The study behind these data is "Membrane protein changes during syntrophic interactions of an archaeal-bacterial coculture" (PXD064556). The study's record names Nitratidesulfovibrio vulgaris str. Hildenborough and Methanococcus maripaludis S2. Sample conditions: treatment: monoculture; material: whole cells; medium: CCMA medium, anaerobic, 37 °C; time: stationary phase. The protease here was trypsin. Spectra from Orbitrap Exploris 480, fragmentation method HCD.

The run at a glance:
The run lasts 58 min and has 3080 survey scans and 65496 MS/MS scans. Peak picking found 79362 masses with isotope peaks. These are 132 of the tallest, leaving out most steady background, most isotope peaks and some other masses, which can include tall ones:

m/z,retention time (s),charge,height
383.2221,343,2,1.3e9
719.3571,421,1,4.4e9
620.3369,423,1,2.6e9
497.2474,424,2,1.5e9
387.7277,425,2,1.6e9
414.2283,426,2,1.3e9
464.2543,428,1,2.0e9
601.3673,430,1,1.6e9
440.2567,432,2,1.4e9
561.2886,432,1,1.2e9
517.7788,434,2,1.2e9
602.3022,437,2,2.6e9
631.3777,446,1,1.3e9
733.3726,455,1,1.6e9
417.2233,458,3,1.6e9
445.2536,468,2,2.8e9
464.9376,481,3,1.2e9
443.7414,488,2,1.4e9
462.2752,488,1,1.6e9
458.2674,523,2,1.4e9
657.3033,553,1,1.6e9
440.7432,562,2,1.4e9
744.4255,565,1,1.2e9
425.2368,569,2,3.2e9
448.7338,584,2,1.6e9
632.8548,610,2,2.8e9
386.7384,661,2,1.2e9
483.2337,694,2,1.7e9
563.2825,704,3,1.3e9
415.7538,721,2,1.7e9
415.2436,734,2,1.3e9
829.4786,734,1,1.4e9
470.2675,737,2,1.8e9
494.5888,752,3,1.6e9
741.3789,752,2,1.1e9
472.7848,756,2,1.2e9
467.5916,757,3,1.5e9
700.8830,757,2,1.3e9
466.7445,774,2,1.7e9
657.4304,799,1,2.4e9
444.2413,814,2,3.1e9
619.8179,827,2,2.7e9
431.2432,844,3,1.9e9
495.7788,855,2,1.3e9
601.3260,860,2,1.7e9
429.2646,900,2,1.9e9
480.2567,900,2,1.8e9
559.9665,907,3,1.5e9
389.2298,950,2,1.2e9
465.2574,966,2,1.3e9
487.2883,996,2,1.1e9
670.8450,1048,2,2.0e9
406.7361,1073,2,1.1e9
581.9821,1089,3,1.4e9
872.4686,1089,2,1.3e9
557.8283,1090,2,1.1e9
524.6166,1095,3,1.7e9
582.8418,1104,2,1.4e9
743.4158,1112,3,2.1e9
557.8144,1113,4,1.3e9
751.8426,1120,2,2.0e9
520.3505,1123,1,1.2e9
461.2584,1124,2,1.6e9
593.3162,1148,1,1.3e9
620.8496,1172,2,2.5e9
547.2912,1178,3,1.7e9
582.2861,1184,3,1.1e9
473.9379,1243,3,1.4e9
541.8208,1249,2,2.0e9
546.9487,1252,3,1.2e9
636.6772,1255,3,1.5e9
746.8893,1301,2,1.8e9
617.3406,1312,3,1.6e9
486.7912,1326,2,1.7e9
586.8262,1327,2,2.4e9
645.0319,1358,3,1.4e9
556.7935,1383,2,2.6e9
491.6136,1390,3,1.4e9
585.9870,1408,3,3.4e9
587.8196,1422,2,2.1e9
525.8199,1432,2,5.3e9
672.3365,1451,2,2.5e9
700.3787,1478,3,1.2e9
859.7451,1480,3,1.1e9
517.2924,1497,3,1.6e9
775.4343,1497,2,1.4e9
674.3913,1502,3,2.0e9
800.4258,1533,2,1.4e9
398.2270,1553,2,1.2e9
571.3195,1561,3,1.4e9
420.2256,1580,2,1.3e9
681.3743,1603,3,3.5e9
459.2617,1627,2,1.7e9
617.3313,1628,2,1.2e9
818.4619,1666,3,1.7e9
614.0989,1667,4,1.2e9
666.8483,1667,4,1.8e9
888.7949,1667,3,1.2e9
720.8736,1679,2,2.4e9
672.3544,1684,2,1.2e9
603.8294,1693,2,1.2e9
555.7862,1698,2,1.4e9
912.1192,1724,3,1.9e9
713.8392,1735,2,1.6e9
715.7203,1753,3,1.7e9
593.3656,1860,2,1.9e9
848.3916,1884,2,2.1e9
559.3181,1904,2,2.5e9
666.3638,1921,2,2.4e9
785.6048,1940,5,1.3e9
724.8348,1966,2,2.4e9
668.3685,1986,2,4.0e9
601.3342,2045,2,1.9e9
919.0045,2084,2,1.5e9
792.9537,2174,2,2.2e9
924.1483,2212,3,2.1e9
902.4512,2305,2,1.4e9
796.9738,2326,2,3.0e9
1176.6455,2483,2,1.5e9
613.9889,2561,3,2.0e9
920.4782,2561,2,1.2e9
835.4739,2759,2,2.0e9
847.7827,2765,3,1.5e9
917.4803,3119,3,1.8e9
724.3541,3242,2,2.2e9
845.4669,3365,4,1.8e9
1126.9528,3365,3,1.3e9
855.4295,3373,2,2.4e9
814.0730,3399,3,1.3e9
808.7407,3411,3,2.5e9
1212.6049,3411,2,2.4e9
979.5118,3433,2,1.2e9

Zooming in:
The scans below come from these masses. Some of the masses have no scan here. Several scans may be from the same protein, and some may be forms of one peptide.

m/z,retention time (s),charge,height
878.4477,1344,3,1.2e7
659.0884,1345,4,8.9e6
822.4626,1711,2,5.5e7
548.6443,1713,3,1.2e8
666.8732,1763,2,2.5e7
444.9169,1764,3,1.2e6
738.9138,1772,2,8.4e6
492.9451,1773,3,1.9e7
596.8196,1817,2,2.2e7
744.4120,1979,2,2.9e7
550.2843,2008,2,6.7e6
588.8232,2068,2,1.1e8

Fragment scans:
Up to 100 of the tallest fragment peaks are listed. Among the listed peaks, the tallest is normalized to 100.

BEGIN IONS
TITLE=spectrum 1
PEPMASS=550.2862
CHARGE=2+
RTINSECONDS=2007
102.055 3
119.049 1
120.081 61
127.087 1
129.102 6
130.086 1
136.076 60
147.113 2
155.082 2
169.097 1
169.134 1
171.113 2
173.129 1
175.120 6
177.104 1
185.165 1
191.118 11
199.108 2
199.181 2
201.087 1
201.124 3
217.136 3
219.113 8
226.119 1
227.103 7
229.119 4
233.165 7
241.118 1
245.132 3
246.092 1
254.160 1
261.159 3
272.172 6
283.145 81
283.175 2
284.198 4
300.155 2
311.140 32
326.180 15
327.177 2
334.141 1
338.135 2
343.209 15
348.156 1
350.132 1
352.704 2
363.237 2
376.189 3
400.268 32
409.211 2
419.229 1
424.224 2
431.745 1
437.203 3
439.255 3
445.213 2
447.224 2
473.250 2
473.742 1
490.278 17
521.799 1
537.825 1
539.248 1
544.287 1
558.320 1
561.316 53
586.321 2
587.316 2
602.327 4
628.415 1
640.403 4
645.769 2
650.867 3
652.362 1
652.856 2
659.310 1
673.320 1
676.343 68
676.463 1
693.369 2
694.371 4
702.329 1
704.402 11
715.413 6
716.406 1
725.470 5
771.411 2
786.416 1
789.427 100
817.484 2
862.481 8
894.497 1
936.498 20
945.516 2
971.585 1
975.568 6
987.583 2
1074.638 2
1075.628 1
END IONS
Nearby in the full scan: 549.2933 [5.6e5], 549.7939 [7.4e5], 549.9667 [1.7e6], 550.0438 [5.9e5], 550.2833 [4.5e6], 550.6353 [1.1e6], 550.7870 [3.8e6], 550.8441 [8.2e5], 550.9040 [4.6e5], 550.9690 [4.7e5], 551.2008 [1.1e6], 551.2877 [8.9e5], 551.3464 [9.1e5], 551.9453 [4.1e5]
Call: YFLDAFPAR
Confidence in the match: confident
From: inorganic diphosphatase (ppaC, Q6M0Q0)
Assigned peaks:
y1 +R: 175.120
y3 +PA: 343.209
y4 +F: 490.278
y5 +A: 561.316
y6 +D: 676.343
y7 +L: 789.427
y8 +F: 936.498
b2 +YF: 311.140
b3 +L: 424.224
b4 +D: 539.248
y3-NH3: 326.180
y4-NH3: 473.250
y5-NH3: 544.287
y6-NH3: 659.310
y7-H2O: 771.411
a2: 283.145
int(PA): 169.097
int(AF-CO): 191.118
int(LD-CO): 201.124
int(AF): 219.113
int(LD): 229.119
int(FL-CO): 233.165
int(FL): 261.159
int(LDA): 300.155
int(DAF): 334.141
int(FLD): 376.189
int(FLDA): 447.224
immonium F: 120.081
immonium Y: 136.076

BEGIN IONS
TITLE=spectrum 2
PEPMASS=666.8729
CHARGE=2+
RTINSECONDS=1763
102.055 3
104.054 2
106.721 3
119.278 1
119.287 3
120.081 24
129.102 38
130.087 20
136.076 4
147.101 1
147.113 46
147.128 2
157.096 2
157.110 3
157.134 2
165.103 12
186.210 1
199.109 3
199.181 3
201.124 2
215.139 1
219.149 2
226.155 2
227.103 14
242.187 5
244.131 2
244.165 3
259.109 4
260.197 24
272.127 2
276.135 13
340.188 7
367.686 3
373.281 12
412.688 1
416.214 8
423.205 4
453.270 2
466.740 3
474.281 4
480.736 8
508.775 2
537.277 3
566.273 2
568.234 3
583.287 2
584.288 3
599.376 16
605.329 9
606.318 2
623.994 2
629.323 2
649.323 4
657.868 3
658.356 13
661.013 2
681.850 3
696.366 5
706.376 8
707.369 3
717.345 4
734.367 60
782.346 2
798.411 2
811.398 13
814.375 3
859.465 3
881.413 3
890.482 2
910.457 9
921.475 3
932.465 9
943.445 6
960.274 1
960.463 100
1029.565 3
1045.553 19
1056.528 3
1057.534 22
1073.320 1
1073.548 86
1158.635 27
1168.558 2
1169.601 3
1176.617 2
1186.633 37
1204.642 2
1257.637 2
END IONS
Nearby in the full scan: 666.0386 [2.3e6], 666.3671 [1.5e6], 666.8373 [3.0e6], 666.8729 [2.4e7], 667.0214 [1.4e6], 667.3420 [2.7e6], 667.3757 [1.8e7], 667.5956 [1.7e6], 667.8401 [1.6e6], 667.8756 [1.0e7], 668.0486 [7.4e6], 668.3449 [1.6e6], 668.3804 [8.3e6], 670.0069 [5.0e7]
Call: RFGLMEPELIK
Confidence in the match: confident
From: inorganic diphosphatase (ppaC, Q6M0Q0)
Assigned peaks:
y1 +K: 147.113
y2 +I: 260.197
y3 +L: 373.281
y5 +PE: 599.376
y7 +ME: 859.465
y9 +GL: 1029.565
b4: 474.281
b5 +M: 605.329
b6 +E: 734.367
b6 2+: 367.686
b7 2+ +P: 416.214
b8 +E: 960.463
b8 2+: 480.736
b9 +L: 1073.548
b9 2+: 537.277
b10 +I: 1186.633
y1-H2O: 129.102
y1-NH3: 130.087
y2-H2O: 242.187
y10-H2O: 1158.635
b6-NH3: 717.345
b9-NH3: 1056.528
b10-NH3: 1169.601
a6: 706.376
a8: 932.465
a9: 1045.553
prec-H2O 2+: 657.868
prec-NH3 2+: 658.356
int(EP-CO): 199.109
int(EP): 227.103
int(PEL): 340.188
int(PELI): 453.270
immonium E: 102.055
immonium M: 104.054
immonium F: 120.081

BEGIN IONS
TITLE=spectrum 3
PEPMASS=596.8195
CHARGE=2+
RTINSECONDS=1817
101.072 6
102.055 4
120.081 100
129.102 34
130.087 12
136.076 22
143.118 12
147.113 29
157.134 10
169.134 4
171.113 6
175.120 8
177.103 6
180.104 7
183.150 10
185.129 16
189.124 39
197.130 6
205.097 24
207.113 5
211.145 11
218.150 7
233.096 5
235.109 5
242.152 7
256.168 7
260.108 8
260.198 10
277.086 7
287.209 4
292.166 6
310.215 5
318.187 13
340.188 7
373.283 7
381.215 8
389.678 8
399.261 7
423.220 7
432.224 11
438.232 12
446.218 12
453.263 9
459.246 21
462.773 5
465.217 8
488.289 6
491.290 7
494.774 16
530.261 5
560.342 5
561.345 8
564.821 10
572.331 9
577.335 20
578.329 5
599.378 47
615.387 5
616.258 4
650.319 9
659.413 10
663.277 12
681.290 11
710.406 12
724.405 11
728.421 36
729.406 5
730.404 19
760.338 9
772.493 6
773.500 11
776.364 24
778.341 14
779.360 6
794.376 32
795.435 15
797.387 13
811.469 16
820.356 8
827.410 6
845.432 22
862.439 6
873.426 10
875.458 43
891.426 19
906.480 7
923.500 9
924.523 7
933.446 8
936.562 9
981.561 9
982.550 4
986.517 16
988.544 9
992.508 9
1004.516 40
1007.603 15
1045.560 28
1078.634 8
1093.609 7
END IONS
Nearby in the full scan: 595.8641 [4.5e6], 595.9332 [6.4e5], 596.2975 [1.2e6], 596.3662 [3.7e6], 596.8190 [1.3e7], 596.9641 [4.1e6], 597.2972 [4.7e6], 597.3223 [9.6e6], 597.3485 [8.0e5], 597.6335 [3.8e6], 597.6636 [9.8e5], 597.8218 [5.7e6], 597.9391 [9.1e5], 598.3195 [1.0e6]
Compared with scan 2, the neutral mass is about 140.11 Da lighter. The peaks in common include scan 2's y1, y2, y3 and y5. Shifted by that mass: scan 2's b5 to 465.217 (b4 here), b8 to 820.356 (b7 here), b9 to 933.446 (b8 here).
Call: FGLM(ox)EPELIK
Confidence in the match: confident
From: inorganic diphosphatase (ppaC, Q6M0Q0)
Assigned peaks:
y1 +K: 147.113
y2 +I: 260.198
y3 +L: 373.283
y5 +PE: 599.378
y6 +E: 728.421
y7 +M(ox): 875.458
y7 2+: 438.232
y8 +L: 988.544
y8 2+: 494.774
y9 +G: 1045.560
b2 +FG: 205.097
b3 +L: 318.187
b4 +M(ox): 465.217
b7 +EPE: 820.356
b8 +L: 933.446
y1-H2O: 129.102
y1-NH3: 130.087
y6-H2O: 710.406
y8-CH4SO 2+: 462.773
y9-CH4SO: 981.561
b5-CH4SO: 530.261
a2: 177.103
prec-CH4SO 2+: 564.821
int(PEL): 340.188
immonium E: 102.055
immonium F: 120.081
Likely co-fragmented peptide: KYAETGFFDGTIFHR [z=3] - y1 175.120, b2 292.166, y3 459.246, y4 572.331, b6 650.319, y6 730.404, b7 797.387, y7 845.432

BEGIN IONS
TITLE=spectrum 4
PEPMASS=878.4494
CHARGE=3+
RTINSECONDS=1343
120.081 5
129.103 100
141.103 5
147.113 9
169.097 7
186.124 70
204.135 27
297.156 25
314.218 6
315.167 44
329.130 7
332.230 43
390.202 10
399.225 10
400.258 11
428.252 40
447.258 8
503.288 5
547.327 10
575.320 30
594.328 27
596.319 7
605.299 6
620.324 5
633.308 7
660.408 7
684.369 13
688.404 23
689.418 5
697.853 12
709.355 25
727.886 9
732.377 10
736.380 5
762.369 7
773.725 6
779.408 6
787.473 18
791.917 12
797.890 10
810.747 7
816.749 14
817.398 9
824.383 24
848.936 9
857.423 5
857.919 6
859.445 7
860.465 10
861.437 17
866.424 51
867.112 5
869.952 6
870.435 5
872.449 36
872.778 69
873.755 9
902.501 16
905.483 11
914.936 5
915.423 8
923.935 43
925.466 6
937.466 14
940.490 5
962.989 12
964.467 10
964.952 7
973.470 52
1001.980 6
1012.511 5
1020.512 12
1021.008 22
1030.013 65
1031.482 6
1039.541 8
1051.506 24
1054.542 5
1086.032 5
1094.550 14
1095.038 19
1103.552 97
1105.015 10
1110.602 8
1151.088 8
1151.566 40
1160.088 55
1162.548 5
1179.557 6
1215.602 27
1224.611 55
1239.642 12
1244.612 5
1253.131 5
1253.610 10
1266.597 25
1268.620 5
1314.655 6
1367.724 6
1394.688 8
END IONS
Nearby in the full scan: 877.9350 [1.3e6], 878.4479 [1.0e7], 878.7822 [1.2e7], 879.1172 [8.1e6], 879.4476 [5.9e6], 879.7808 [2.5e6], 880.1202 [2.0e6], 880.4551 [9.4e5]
Call: GKELFLVDHAEKSQNLDDFDKGK
Confidence in the match: confident
From: inorganic diphosphatase (ppaC, Q6M0Q0)
Assigned peaks:
y1 +K: 147.113
y2 +G: 204.135
y3 +K: 332.230
y4 +D: 447.258
y5 +F: 594.328
y6 +D: 709.355
y7 +D: 824.383
y8 +L: 937.466
y9 +N: 1051.506
y10 +Q: 1179.557
y11 +S: 1266.597
y12 +K: 1394.688
y12 2+: 697.853
y13 2+ +E: 762.369
y14 2+ +A: 797.890
y15 2+ +H: 866.424
y16 2+ +D: 923.935
y17 2+ +V: 973.470
y18 2+ +L: 1030.013
y19 2+ +F: 1103.552
y20 2+ +L: 1160.088
y20 3+: 773.725
y21 2+ +E: 1224.611
y22 3+ +K: 859.445
b2 +GK: 186.124
b3 +E: 315.167
b4 +L: 428.252
b5 +F: 575.320
b6 +L: 688.404
b7 +V: 787.473
b8 +D: 902.501
b10 +HA: 1110.602
b11 +E: 1239.642
b11 2+: 620.324
b12 +K: 1367.724
b12 2+: 684.369
b13 2+ +S: 727.886
b14 2+ +Q: 791.917
b15 2+ +N: 848.936
b16 2+ +L: 905.483
b17 2+ +D: 962.989
b18 2+ +D: 1020.512
b20 2+ +FD: 1151.566
b21 2+ +K: 1215.602
y1-H2O: 129.103
y3-H2O: 314.218
y10-NH3: 1162.548
y15-H2O 2+: 857.423
y15-NH3 2+: 857.919
y16-H2O 2+: 914.936
y16-NH3 2+: 915.423
y17-H2O 2+: 964.467
y17-NH3 2+: 964.952
y18-H2O 2+: 1021.008
y19-H2O 2+: 1094.550
y19-NH3 2+: 1095.038
y20-H2O 2+: 1151.088
b2-NH3: 169.097
b3-H2O: 297.156
a4: 400.258
a5: 547.327
a6: 660.408
prec-H2O 3+: 872.449
prec-NH3 3+: 872.778
int(ELF): 390.202
int(ELFL): 503.288
immonium F: 120.081

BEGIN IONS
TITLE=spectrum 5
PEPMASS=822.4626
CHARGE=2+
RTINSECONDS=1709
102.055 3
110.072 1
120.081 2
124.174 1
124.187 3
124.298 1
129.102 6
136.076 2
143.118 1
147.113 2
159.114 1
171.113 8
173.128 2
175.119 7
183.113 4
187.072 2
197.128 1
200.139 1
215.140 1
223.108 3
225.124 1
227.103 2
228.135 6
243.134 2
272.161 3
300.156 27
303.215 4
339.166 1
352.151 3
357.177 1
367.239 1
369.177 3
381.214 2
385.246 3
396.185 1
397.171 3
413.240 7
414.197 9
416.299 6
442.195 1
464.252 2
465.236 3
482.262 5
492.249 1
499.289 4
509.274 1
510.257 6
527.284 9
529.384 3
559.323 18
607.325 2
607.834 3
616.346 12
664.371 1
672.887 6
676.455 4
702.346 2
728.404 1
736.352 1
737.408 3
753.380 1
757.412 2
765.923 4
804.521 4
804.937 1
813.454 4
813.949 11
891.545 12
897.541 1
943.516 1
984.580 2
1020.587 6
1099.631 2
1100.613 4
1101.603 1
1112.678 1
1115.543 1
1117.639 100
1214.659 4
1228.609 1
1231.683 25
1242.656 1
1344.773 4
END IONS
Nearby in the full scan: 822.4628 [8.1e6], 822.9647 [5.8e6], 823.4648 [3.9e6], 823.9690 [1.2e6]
Call: LGELNPESQFILKR
Confidence in the match: confident
From: inorganic diphosphatase (ppaC, Q6M0Q0)
Assigned peaks:
y1 +R: 175.119
y2 +K: 303.215
y3 +L: 416.299
y4 +I: 529.384
y5 +F: 676.455
y7 +SQ: 891.545
y8 +E: 1020.587
y9 +P: 1117.639
y9 2+: 559.323
y10 +N: 1231.683
y10 2+: 616.346
y11 +L: 1344.773
y11 2+: 672.887
y12 2+ +E: 737.408
y13 2+ +G: 765.923
b2 +LG: 171.113
b3 +E: 300.156
b4 +L: 413.240
b5 +N: 527.284
b7 +PE: 753.380
b10 +SQF: 1115.543
y9-H2O: 1099.631
y9-NH3: 1100.613
y10-NH3: 1214.659
y10-NH3 2+: 607.834
y11-NH3 2+: 664.371
y12-H2O 2+: 728.404
y13-NH3 2+: 757.412
b5-H2O: 509.274
b5-NH3: 510.257
b7-NH3: 736.352
a2: 143.118
a3: 272.161
a4: 385.246
a5: 499.289
prec-H2O 2+: 813.454
prec-NH3 2+: 813.949
int(GE): 187.072
int(LN-CO): 200.139
int(EL-CO): 215.140
int(EL-H2O): 225.124
int(PE): 227.103
int(LN): 228.135
int(EL): 243.134
int(ELN-H2O): 339.166
int(ELN): 357.177
int(GELN): 414.197
int(PESQ): 442.195
int(PESQFI): 702.346
immonium E: 102.055
immonium F: 120.081

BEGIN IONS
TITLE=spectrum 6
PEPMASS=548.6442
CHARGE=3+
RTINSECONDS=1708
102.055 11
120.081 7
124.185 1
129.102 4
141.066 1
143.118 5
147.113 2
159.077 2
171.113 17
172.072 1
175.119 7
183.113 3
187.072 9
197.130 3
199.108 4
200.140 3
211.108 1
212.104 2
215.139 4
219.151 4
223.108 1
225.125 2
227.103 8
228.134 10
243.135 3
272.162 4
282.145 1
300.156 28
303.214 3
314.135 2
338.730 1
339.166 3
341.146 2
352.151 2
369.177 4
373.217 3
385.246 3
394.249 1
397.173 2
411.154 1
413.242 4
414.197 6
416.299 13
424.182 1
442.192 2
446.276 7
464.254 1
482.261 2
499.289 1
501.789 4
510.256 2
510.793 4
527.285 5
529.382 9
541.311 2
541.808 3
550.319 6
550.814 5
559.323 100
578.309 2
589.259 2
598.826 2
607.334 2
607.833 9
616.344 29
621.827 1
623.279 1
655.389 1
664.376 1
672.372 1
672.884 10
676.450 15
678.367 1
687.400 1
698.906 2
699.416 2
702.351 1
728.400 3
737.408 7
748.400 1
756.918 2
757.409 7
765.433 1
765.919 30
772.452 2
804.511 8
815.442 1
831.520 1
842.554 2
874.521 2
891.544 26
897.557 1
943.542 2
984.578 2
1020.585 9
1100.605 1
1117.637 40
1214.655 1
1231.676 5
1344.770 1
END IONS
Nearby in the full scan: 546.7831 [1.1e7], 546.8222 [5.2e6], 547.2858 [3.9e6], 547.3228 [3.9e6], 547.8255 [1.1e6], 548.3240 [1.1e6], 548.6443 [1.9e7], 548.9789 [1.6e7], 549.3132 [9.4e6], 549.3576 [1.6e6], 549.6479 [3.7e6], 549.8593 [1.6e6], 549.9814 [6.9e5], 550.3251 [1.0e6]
The same neutral mass as scan 5, at another charge and at about the same time. The peaks in common include scan 5's y9, y9 2+, y10, y10 2+, y11, y11 2+, y12 2+ and y13 2+.
Call: LGELNPESQFILKR
Confidence in the match: confident
From: inorganic diphosphatase (ppaC, Q6M0Q0)
Assigned peaks:
y1 +R: 175.119
y2 +K: 303.214
y3 +L: 416.299
y4 +I: 529.382
y5 +F: 676.450
y5 2+: 338.730
y6 +Q: 804.511
y7 +S: 891.544
y7 2+: 446.276
y8 +E: 1020.585
y8 2+: 510.793
y9 +P: 1117.637
y9 2+: 559.323
y10 +N: 1231.676
y10 2+: 616.344
y11 +L: 1344.770
y11 2+: 672.884
y12 2+ +E: 737.408
y13 2+ +G: 765.919
b2 +LG: 171.113
b3 +E: 300.156
b4 +L: 413.242
b5 +N: 527.285
y3-NH3 2+: 200.140
y6-NH3 2+: 394.249
y7-NH3: 874.521
y8-H2O 2+: 501.789
y9-NH3: 1100.605
y9-H2O 2+: 550.319
y9-NH3 2+: 550.814
y10-NH3: 1214.655
y10-H2O 2+: 607.334
y10-NH3 2+: 607.833
y11-NH3 2+: 664.376
y12-H2O 2+: 728.400
y13-H2O 2+: 756.918
y13-NH3 2+: 757.409
b3-H2O: 282.145
b5-NH3: 510.256
a2: 143.118
a3: 272.162
a4: 385.246
a5: 499.289
int(GE-CO): 159.077
int(GE): 187.072
int(PE-CO): 199.108
int(NP): 212.104
int(EL-CO): 215.139
int(EL-H2O): 225.125
int(PE): 227.103
int(LN): 228.134
int(EL): 243.135
int(PES): 314.135
int(NPE): 341.146
int(GELN): 414.197
int(PESQ): 442.192
int(PESQF): 589.259
int(PESQFI): 702.351
immonium E: 102.055
immonium F: 120.081

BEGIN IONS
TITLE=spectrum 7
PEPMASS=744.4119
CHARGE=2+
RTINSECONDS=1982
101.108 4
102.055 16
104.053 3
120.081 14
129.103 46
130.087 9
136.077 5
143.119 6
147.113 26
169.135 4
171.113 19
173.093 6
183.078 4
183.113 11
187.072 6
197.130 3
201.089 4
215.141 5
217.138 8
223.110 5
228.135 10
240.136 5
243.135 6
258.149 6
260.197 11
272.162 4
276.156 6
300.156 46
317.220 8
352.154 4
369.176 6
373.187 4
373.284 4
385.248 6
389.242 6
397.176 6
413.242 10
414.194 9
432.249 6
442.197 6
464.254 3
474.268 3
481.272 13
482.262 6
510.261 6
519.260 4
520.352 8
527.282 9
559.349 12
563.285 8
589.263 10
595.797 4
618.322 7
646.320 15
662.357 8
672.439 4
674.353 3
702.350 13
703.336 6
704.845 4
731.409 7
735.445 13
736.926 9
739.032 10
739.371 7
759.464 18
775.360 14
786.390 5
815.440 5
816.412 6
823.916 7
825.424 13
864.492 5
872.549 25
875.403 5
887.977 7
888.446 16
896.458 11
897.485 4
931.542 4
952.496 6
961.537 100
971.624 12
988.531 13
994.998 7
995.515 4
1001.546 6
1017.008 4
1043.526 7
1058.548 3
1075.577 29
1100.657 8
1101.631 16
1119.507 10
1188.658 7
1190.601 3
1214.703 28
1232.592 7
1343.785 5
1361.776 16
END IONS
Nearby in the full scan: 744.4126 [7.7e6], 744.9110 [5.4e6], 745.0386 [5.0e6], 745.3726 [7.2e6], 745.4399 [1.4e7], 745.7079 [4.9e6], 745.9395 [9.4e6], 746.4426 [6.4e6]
Compared with scan 5, this peptide measures about 156.10 Da lighter. The peaks in common include scan 5's b2, b3, b4 and b5. Shifted by that mass: that scan's y2 to 147.113 (y1 here), y3 to 260.197 (y2 here), y4 to 373.284 (y3 here), y5 to 520.352 (y4 here), y7 to 735.445 (y6 here).
Call: LGELNPESQFILK
Confidence in the match: confident
From: inorganic diphosphatase (ppaC, Q6M0Q0)
Assigned peaks:
y1 +K: 147.113
y2 +L: 260.197
y3 +I: 373.284
y4 +F: 520.352
y6 +SQ: 735.445
y7 +E: 864.492
y8 +P: 961.537
y8 2+: 481.272
y9 +N: 1075.577
y10 +L: 1188.658
b2 +LG: 171.113
b3 +E: 300.156
b4 +L: 413.242
b5 +N: 527.282
y1-H2O: 129.103
y1-NH3: 130.087
y9-NH3: 1058.548
b5-NH3: 510.261
a2: 143.119
a3: 272.162
a4: 385.248
int(PESQ): 442.197
int(PESQF): 589.263
int(PESQFI): 702.350
immonium K: 101.108
immonium E: 102.055
immonium F: 120.081

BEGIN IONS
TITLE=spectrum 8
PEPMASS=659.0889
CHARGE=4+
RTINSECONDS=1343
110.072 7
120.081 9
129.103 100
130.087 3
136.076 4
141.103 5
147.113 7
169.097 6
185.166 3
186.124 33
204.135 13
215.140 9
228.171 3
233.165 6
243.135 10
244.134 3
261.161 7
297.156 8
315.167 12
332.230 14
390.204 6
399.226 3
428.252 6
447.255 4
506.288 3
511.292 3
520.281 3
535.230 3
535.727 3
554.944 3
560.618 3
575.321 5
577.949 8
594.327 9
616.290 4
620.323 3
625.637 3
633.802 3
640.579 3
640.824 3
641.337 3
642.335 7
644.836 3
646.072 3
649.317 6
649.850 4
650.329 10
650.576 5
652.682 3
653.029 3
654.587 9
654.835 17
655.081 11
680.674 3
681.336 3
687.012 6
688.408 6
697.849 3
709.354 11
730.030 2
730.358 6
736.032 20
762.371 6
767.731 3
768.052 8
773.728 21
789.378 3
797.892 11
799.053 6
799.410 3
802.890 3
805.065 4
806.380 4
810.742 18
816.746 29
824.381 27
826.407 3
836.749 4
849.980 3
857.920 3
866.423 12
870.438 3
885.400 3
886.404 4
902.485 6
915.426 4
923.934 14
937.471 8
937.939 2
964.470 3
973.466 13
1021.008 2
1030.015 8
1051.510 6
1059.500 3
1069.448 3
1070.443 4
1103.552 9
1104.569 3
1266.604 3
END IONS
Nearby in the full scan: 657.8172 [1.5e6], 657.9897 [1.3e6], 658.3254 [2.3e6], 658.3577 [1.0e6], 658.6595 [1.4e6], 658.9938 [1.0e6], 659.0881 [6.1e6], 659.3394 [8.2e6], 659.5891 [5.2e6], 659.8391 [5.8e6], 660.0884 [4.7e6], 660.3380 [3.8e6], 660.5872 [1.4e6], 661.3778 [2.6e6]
Same neutral mass as scan 4, at another charge and at about the same time. Recurring here: scan 4's y13 2+, y14 2+, y15 2+, y16 2+, y17 2+, y18 2+, y19 2+ and y20 3+.
Call: GKELFLVDHAEKSQNLDDFDKGK
Confidence in the match: confident
From: inorganic diphosphatase (ppaC, Q6M0Q0)
Assigned peaks:
y1 +K: 147.113
y2 +G: 204.135
y3 +K: 332.230
y4 +D: 447.255
y5 +F: 594.327
y6 +D: 709.354
y7 +D: 824.381
y8 +L: 937.471
y9 +N: 1051.510
y11 +SQ: 1266.604
y11 2+: 633.802
y12 2+ +K: 697.849
y13 2+ +E: 762.371
y14 2+ +A: 797.892
y15 2+ +H: 866.423
y15 3+: 577.949
y16 2+ +D: 923.934
y16 3+: 616.290
y17 2+ +V: 973.466
y17 3+: 649.317
y18 2+ +L: 1030.015
y18 3+: 687.012
y19 2+ +F: 1103.552
y19 3+: 736.032
y20 3+ +L: 773.728
y21 3+ +E: 816.746
y22 4+ +K: 644.836
b2 +GK: 186.124
b3 +E: 315.167
b4 +L: 428.252
b5 +F: 575.321
b6 +L: 688.408
b9 2+ +VDH: 520.281
b11 2+ +AE: 620.323
b17 3+: 642.335
b18 3+ +D: 680.674
b20 3+ +FD: 768.052
b21 3+ +K: 810.742
y1-H2O: 129.103
y1-NH3: 130.087
y7-H2O: 806.380
y14-NH3 2+: 789.378
y15-NH3 2+: 857.920
y16-NH3 2+: 915.426
y17-H2O 2+: 964.470
y18-H2O 2+: 1021.008
b2-NH3: 169.097
b3-H2O: 297.156
prec-H2O 4+: 654.587
prec-NH3 4+: 654.835
int(EL-CO): 215.140
int(LF-CO): 233.165
int(EL): 243.135
int(LF): 261.161
int(ELF): 390.204
immonium H: 110.072
immonium F: 120.081
prec-NH3 4+ iso1: 655.081

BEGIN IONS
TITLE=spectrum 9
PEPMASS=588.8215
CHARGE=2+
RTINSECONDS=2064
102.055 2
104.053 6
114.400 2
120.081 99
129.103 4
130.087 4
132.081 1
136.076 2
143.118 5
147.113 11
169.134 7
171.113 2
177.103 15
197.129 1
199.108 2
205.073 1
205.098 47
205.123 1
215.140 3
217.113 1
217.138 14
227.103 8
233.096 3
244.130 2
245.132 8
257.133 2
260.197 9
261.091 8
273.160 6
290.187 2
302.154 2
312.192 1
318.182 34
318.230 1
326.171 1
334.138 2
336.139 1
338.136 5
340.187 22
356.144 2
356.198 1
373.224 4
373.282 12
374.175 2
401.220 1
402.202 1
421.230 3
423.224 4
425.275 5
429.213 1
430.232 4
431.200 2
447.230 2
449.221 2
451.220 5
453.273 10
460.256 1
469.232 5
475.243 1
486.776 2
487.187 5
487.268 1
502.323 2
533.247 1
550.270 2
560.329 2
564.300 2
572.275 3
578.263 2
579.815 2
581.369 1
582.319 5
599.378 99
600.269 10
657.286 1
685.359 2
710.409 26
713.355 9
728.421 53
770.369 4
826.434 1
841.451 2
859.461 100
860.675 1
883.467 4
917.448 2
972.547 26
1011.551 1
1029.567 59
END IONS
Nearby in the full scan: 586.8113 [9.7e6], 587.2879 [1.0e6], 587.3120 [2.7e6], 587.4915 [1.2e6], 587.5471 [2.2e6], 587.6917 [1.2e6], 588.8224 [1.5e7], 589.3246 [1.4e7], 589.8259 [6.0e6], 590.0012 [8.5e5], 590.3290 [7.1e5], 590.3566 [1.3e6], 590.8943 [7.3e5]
Against scan 3, the neutral mass is about 16.00 Da lighter. Recurring here: that scan's b2, b3, y1, y2, y3, y5 and y6. Moved by the same mass, divided by the ion's charge: scan 3's b4 to 449.221, b8 to 917.448, y7 to 859.461, y7 2+ to 430.232, y8 to 972.547.
Call: FGLMEPELIK
Confidence in the match: confident
From: inorganic diphosphatase (ppaC, Q6M0Q0)
Assigned peaks:
y1 +K: 147.113
y2 +I: 260.197
y3 +L: 373.282
y4 +E: 502.323
y5 +P: 599.378
y6 +E: 728.421
y7 +M: 859.461
y7 2+: 430.232
y8 +L: 972.547
y8 2+: 486.776
y9 +G: 1029.567
b2 +FG: 205.098
b3 +L: 318.182
b4 +M: 449.221
b5 +E: 578.263
b8 +PEL: 917.448
y1-H2O: 129.103
y1-NH3: 130.087
y5-H2O: 581.369
y6-H2O: 710.409
y6-NH3 2+: 356.198
y7-H2O: 841.451
y7-H2O 2+: 421.230
y9-H2O: 1011.551
a2: 177.103
a3: 290.187
a5: 550.270
prec-H2O 2+: 579.815
int(GL-CO): 143.118
int(GL): 171.113
int(EP-CO): 199.108
int(LM-CO): 217.138
int(EP): 227.103
int(ME-CO): 233.096
int(LM): 245.132
int(ME): 261.091
int(GLM): 302.154
int(EPE-H2O): 338.136
int(PEL): 340.187
int(EPE): 356.144
int(LME): 374.175
int(GLME): 431.200
int(PELI): 453.273
int(EPEL): 469.232
int(MEPE): 487.187
immonium E: 102.055
immonium M: 104.053
immonium F: 120.081

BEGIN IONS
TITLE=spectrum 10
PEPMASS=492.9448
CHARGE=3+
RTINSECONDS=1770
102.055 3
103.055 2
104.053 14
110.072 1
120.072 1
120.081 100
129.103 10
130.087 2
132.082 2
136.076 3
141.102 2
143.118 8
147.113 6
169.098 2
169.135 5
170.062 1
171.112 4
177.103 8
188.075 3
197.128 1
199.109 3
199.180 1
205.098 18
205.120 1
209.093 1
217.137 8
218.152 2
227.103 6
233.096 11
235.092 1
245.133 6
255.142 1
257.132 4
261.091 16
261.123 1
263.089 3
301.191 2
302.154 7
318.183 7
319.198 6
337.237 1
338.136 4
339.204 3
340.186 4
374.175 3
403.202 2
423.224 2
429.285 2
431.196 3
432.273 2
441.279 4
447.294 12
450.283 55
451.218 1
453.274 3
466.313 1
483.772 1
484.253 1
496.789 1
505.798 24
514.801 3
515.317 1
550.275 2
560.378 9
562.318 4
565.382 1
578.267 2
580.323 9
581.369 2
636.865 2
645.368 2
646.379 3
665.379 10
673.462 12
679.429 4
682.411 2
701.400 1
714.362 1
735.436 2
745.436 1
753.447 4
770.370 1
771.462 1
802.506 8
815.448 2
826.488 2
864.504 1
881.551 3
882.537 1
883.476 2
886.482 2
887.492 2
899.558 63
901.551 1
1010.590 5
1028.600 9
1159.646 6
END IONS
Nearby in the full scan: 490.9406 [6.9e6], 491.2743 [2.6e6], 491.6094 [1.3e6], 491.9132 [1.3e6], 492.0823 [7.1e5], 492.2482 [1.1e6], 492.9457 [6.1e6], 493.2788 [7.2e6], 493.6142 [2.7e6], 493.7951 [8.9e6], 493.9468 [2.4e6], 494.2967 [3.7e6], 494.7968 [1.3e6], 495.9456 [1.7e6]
Relative to scan 9, this peptide measures about 300.18 Da heavier. Recurring here: scan 9's b2, b3, b5 and y1. Shifted by that mass: scan 9's y2 to 560.378 (y5 here), y3 to 673.462 (y6 here), y4 to 802.506 (y7 here), y5 to 899.558 (y8 here), y6 to 1028.600 (y9 here).
Call: FGLMEPELIKTAK
Confidence in the match: confident
From: inorganic diphosphatase (ppaC, Q6M0Q0)
Assigned peaks:
y1 +K: 147.113
y2 +A: 218.152
y3 +T: 319.198
y4 +K: 447.294
y5 +I: 560.378
y6 +L: 673.462
y6 2+: 337.237
y7 +E: 802.506
y8 +P: 899.558
y8 2+: 450.283
y9 +E: 1028.600
y9 2+: 514.801
y10 +M: 1159.646
y10 2+: 580.323
y11 2+ +L: 636.865
y12 2+ +G: 665.379
b2 +FG: 205.098
b3 +L: 318.183
b5 +ME: 578.267
y1-H2O: 129.103
y1-NH3: 130.087
y3-H2O: 301.191
y4-H2O: 429.285
y8-H2O: 881.551
y8-NH3: 882.537
y8-H2O 2+: 441.279
y9-H2O: 1010.590
y9-H2O 2+: 505.798
a2: 177.103
int(GL-CO): 143.118
int(GL): 171.112
int(EP-CO): 199.109
int(EP-H2O): 209.093
int(LM-CO): 217.137
int(EP): 227.103
int(ME-CO): 233.096
int(LM): 245.133
int(ME): 261.091
int(GLM): 302.154
int(PEL): 340.186
int(LME): 374.175
int(GLME): 431.196
int(PELI): 453.274
int(PELIK): 581.369
int(PELIKT): 682.411
immonium E: 102.055
immonium M: 104.053
immonium F: 120.081

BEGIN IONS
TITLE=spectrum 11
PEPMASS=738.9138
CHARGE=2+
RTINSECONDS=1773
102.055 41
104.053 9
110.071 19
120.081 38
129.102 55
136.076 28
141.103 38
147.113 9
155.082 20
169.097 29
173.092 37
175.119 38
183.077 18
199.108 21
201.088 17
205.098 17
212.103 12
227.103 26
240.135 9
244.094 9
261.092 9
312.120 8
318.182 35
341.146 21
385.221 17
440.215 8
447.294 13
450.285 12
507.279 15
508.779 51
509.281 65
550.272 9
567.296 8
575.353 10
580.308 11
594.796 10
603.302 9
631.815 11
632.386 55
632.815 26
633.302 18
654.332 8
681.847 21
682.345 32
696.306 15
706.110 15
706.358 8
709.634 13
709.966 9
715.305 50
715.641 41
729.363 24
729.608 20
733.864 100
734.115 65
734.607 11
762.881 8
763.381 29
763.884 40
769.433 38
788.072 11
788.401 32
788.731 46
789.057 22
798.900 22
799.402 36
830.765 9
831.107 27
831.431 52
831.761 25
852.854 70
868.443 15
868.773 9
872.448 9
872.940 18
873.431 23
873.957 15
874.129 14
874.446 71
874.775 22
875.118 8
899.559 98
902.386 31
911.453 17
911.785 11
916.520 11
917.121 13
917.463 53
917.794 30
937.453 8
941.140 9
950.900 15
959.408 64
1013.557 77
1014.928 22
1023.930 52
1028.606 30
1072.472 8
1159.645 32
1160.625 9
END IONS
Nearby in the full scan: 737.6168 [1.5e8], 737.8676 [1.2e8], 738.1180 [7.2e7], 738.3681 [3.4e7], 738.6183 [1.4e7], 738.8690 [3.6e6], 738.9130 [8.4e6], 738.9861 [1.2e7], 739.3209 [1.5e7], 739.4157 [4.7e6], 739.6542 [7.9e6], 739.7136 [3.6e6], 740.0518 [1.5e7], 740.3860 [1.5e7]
The same neutral mass as scan 10, in a different charge state and at about the same time. The peaks in common include that scan's b2, b3, y1, y4, y8, y8 2+, y9 and y10.
Call: FGLMEPELIKTAK
Confidence in the match: fairly confident
From: inorganic diphosphatase (ppaC, Q6M0Q0)
Assigned peaks:
y1 +K: 147.113
y4 +KTA: 447.294
y8: 899.559
y8 2+: 450.285
y9 +E: 1028.606
y10 +M: 1159.645
b2 +FG: 205.098
b3 +L: 318.182
y1-H2O: 129.102
immonium E: 102.055
immonium M: 104.053
immonium F: 120.081

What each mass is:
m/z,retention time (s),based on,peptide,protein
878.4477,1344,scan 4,GKELFLVDHAEKSQNLDDFDKGK,ppaC
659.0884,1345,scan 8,GKELFLVDHAEKSQNLDDFDKGK,ppaC
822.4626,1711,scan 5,LGELNPESQFILKR,ppaC
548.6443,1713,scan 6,LGELNPESQFILKR,ppaC
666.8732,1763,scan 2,RFGLMEPELIK,ppaC
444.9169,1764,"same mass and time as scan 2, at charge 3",RFGLMEPELIK,ppaC
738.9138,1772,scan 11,FGLMEPELIKTAK,ppaC
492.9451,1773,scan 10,FGLMEPELIKTAK,ppaC
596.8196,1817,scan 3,FGLM(ox)EPELIK,ppaC
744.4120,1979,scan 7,LGELNPESQFILK,ppaC
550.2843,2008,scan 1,YFLDAFPAR,ppaC
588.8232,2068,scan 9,FGLMEPELIK,ppaC

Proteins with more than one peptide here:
- Scans 1, 2, 3, 4, 5, 6, 7, 8, 9, 10 and 11: 7 peptides of inorganic diphosphatase (ppaC, Q6M0Q0). These scans cover residues 23-81 of its 307 residues.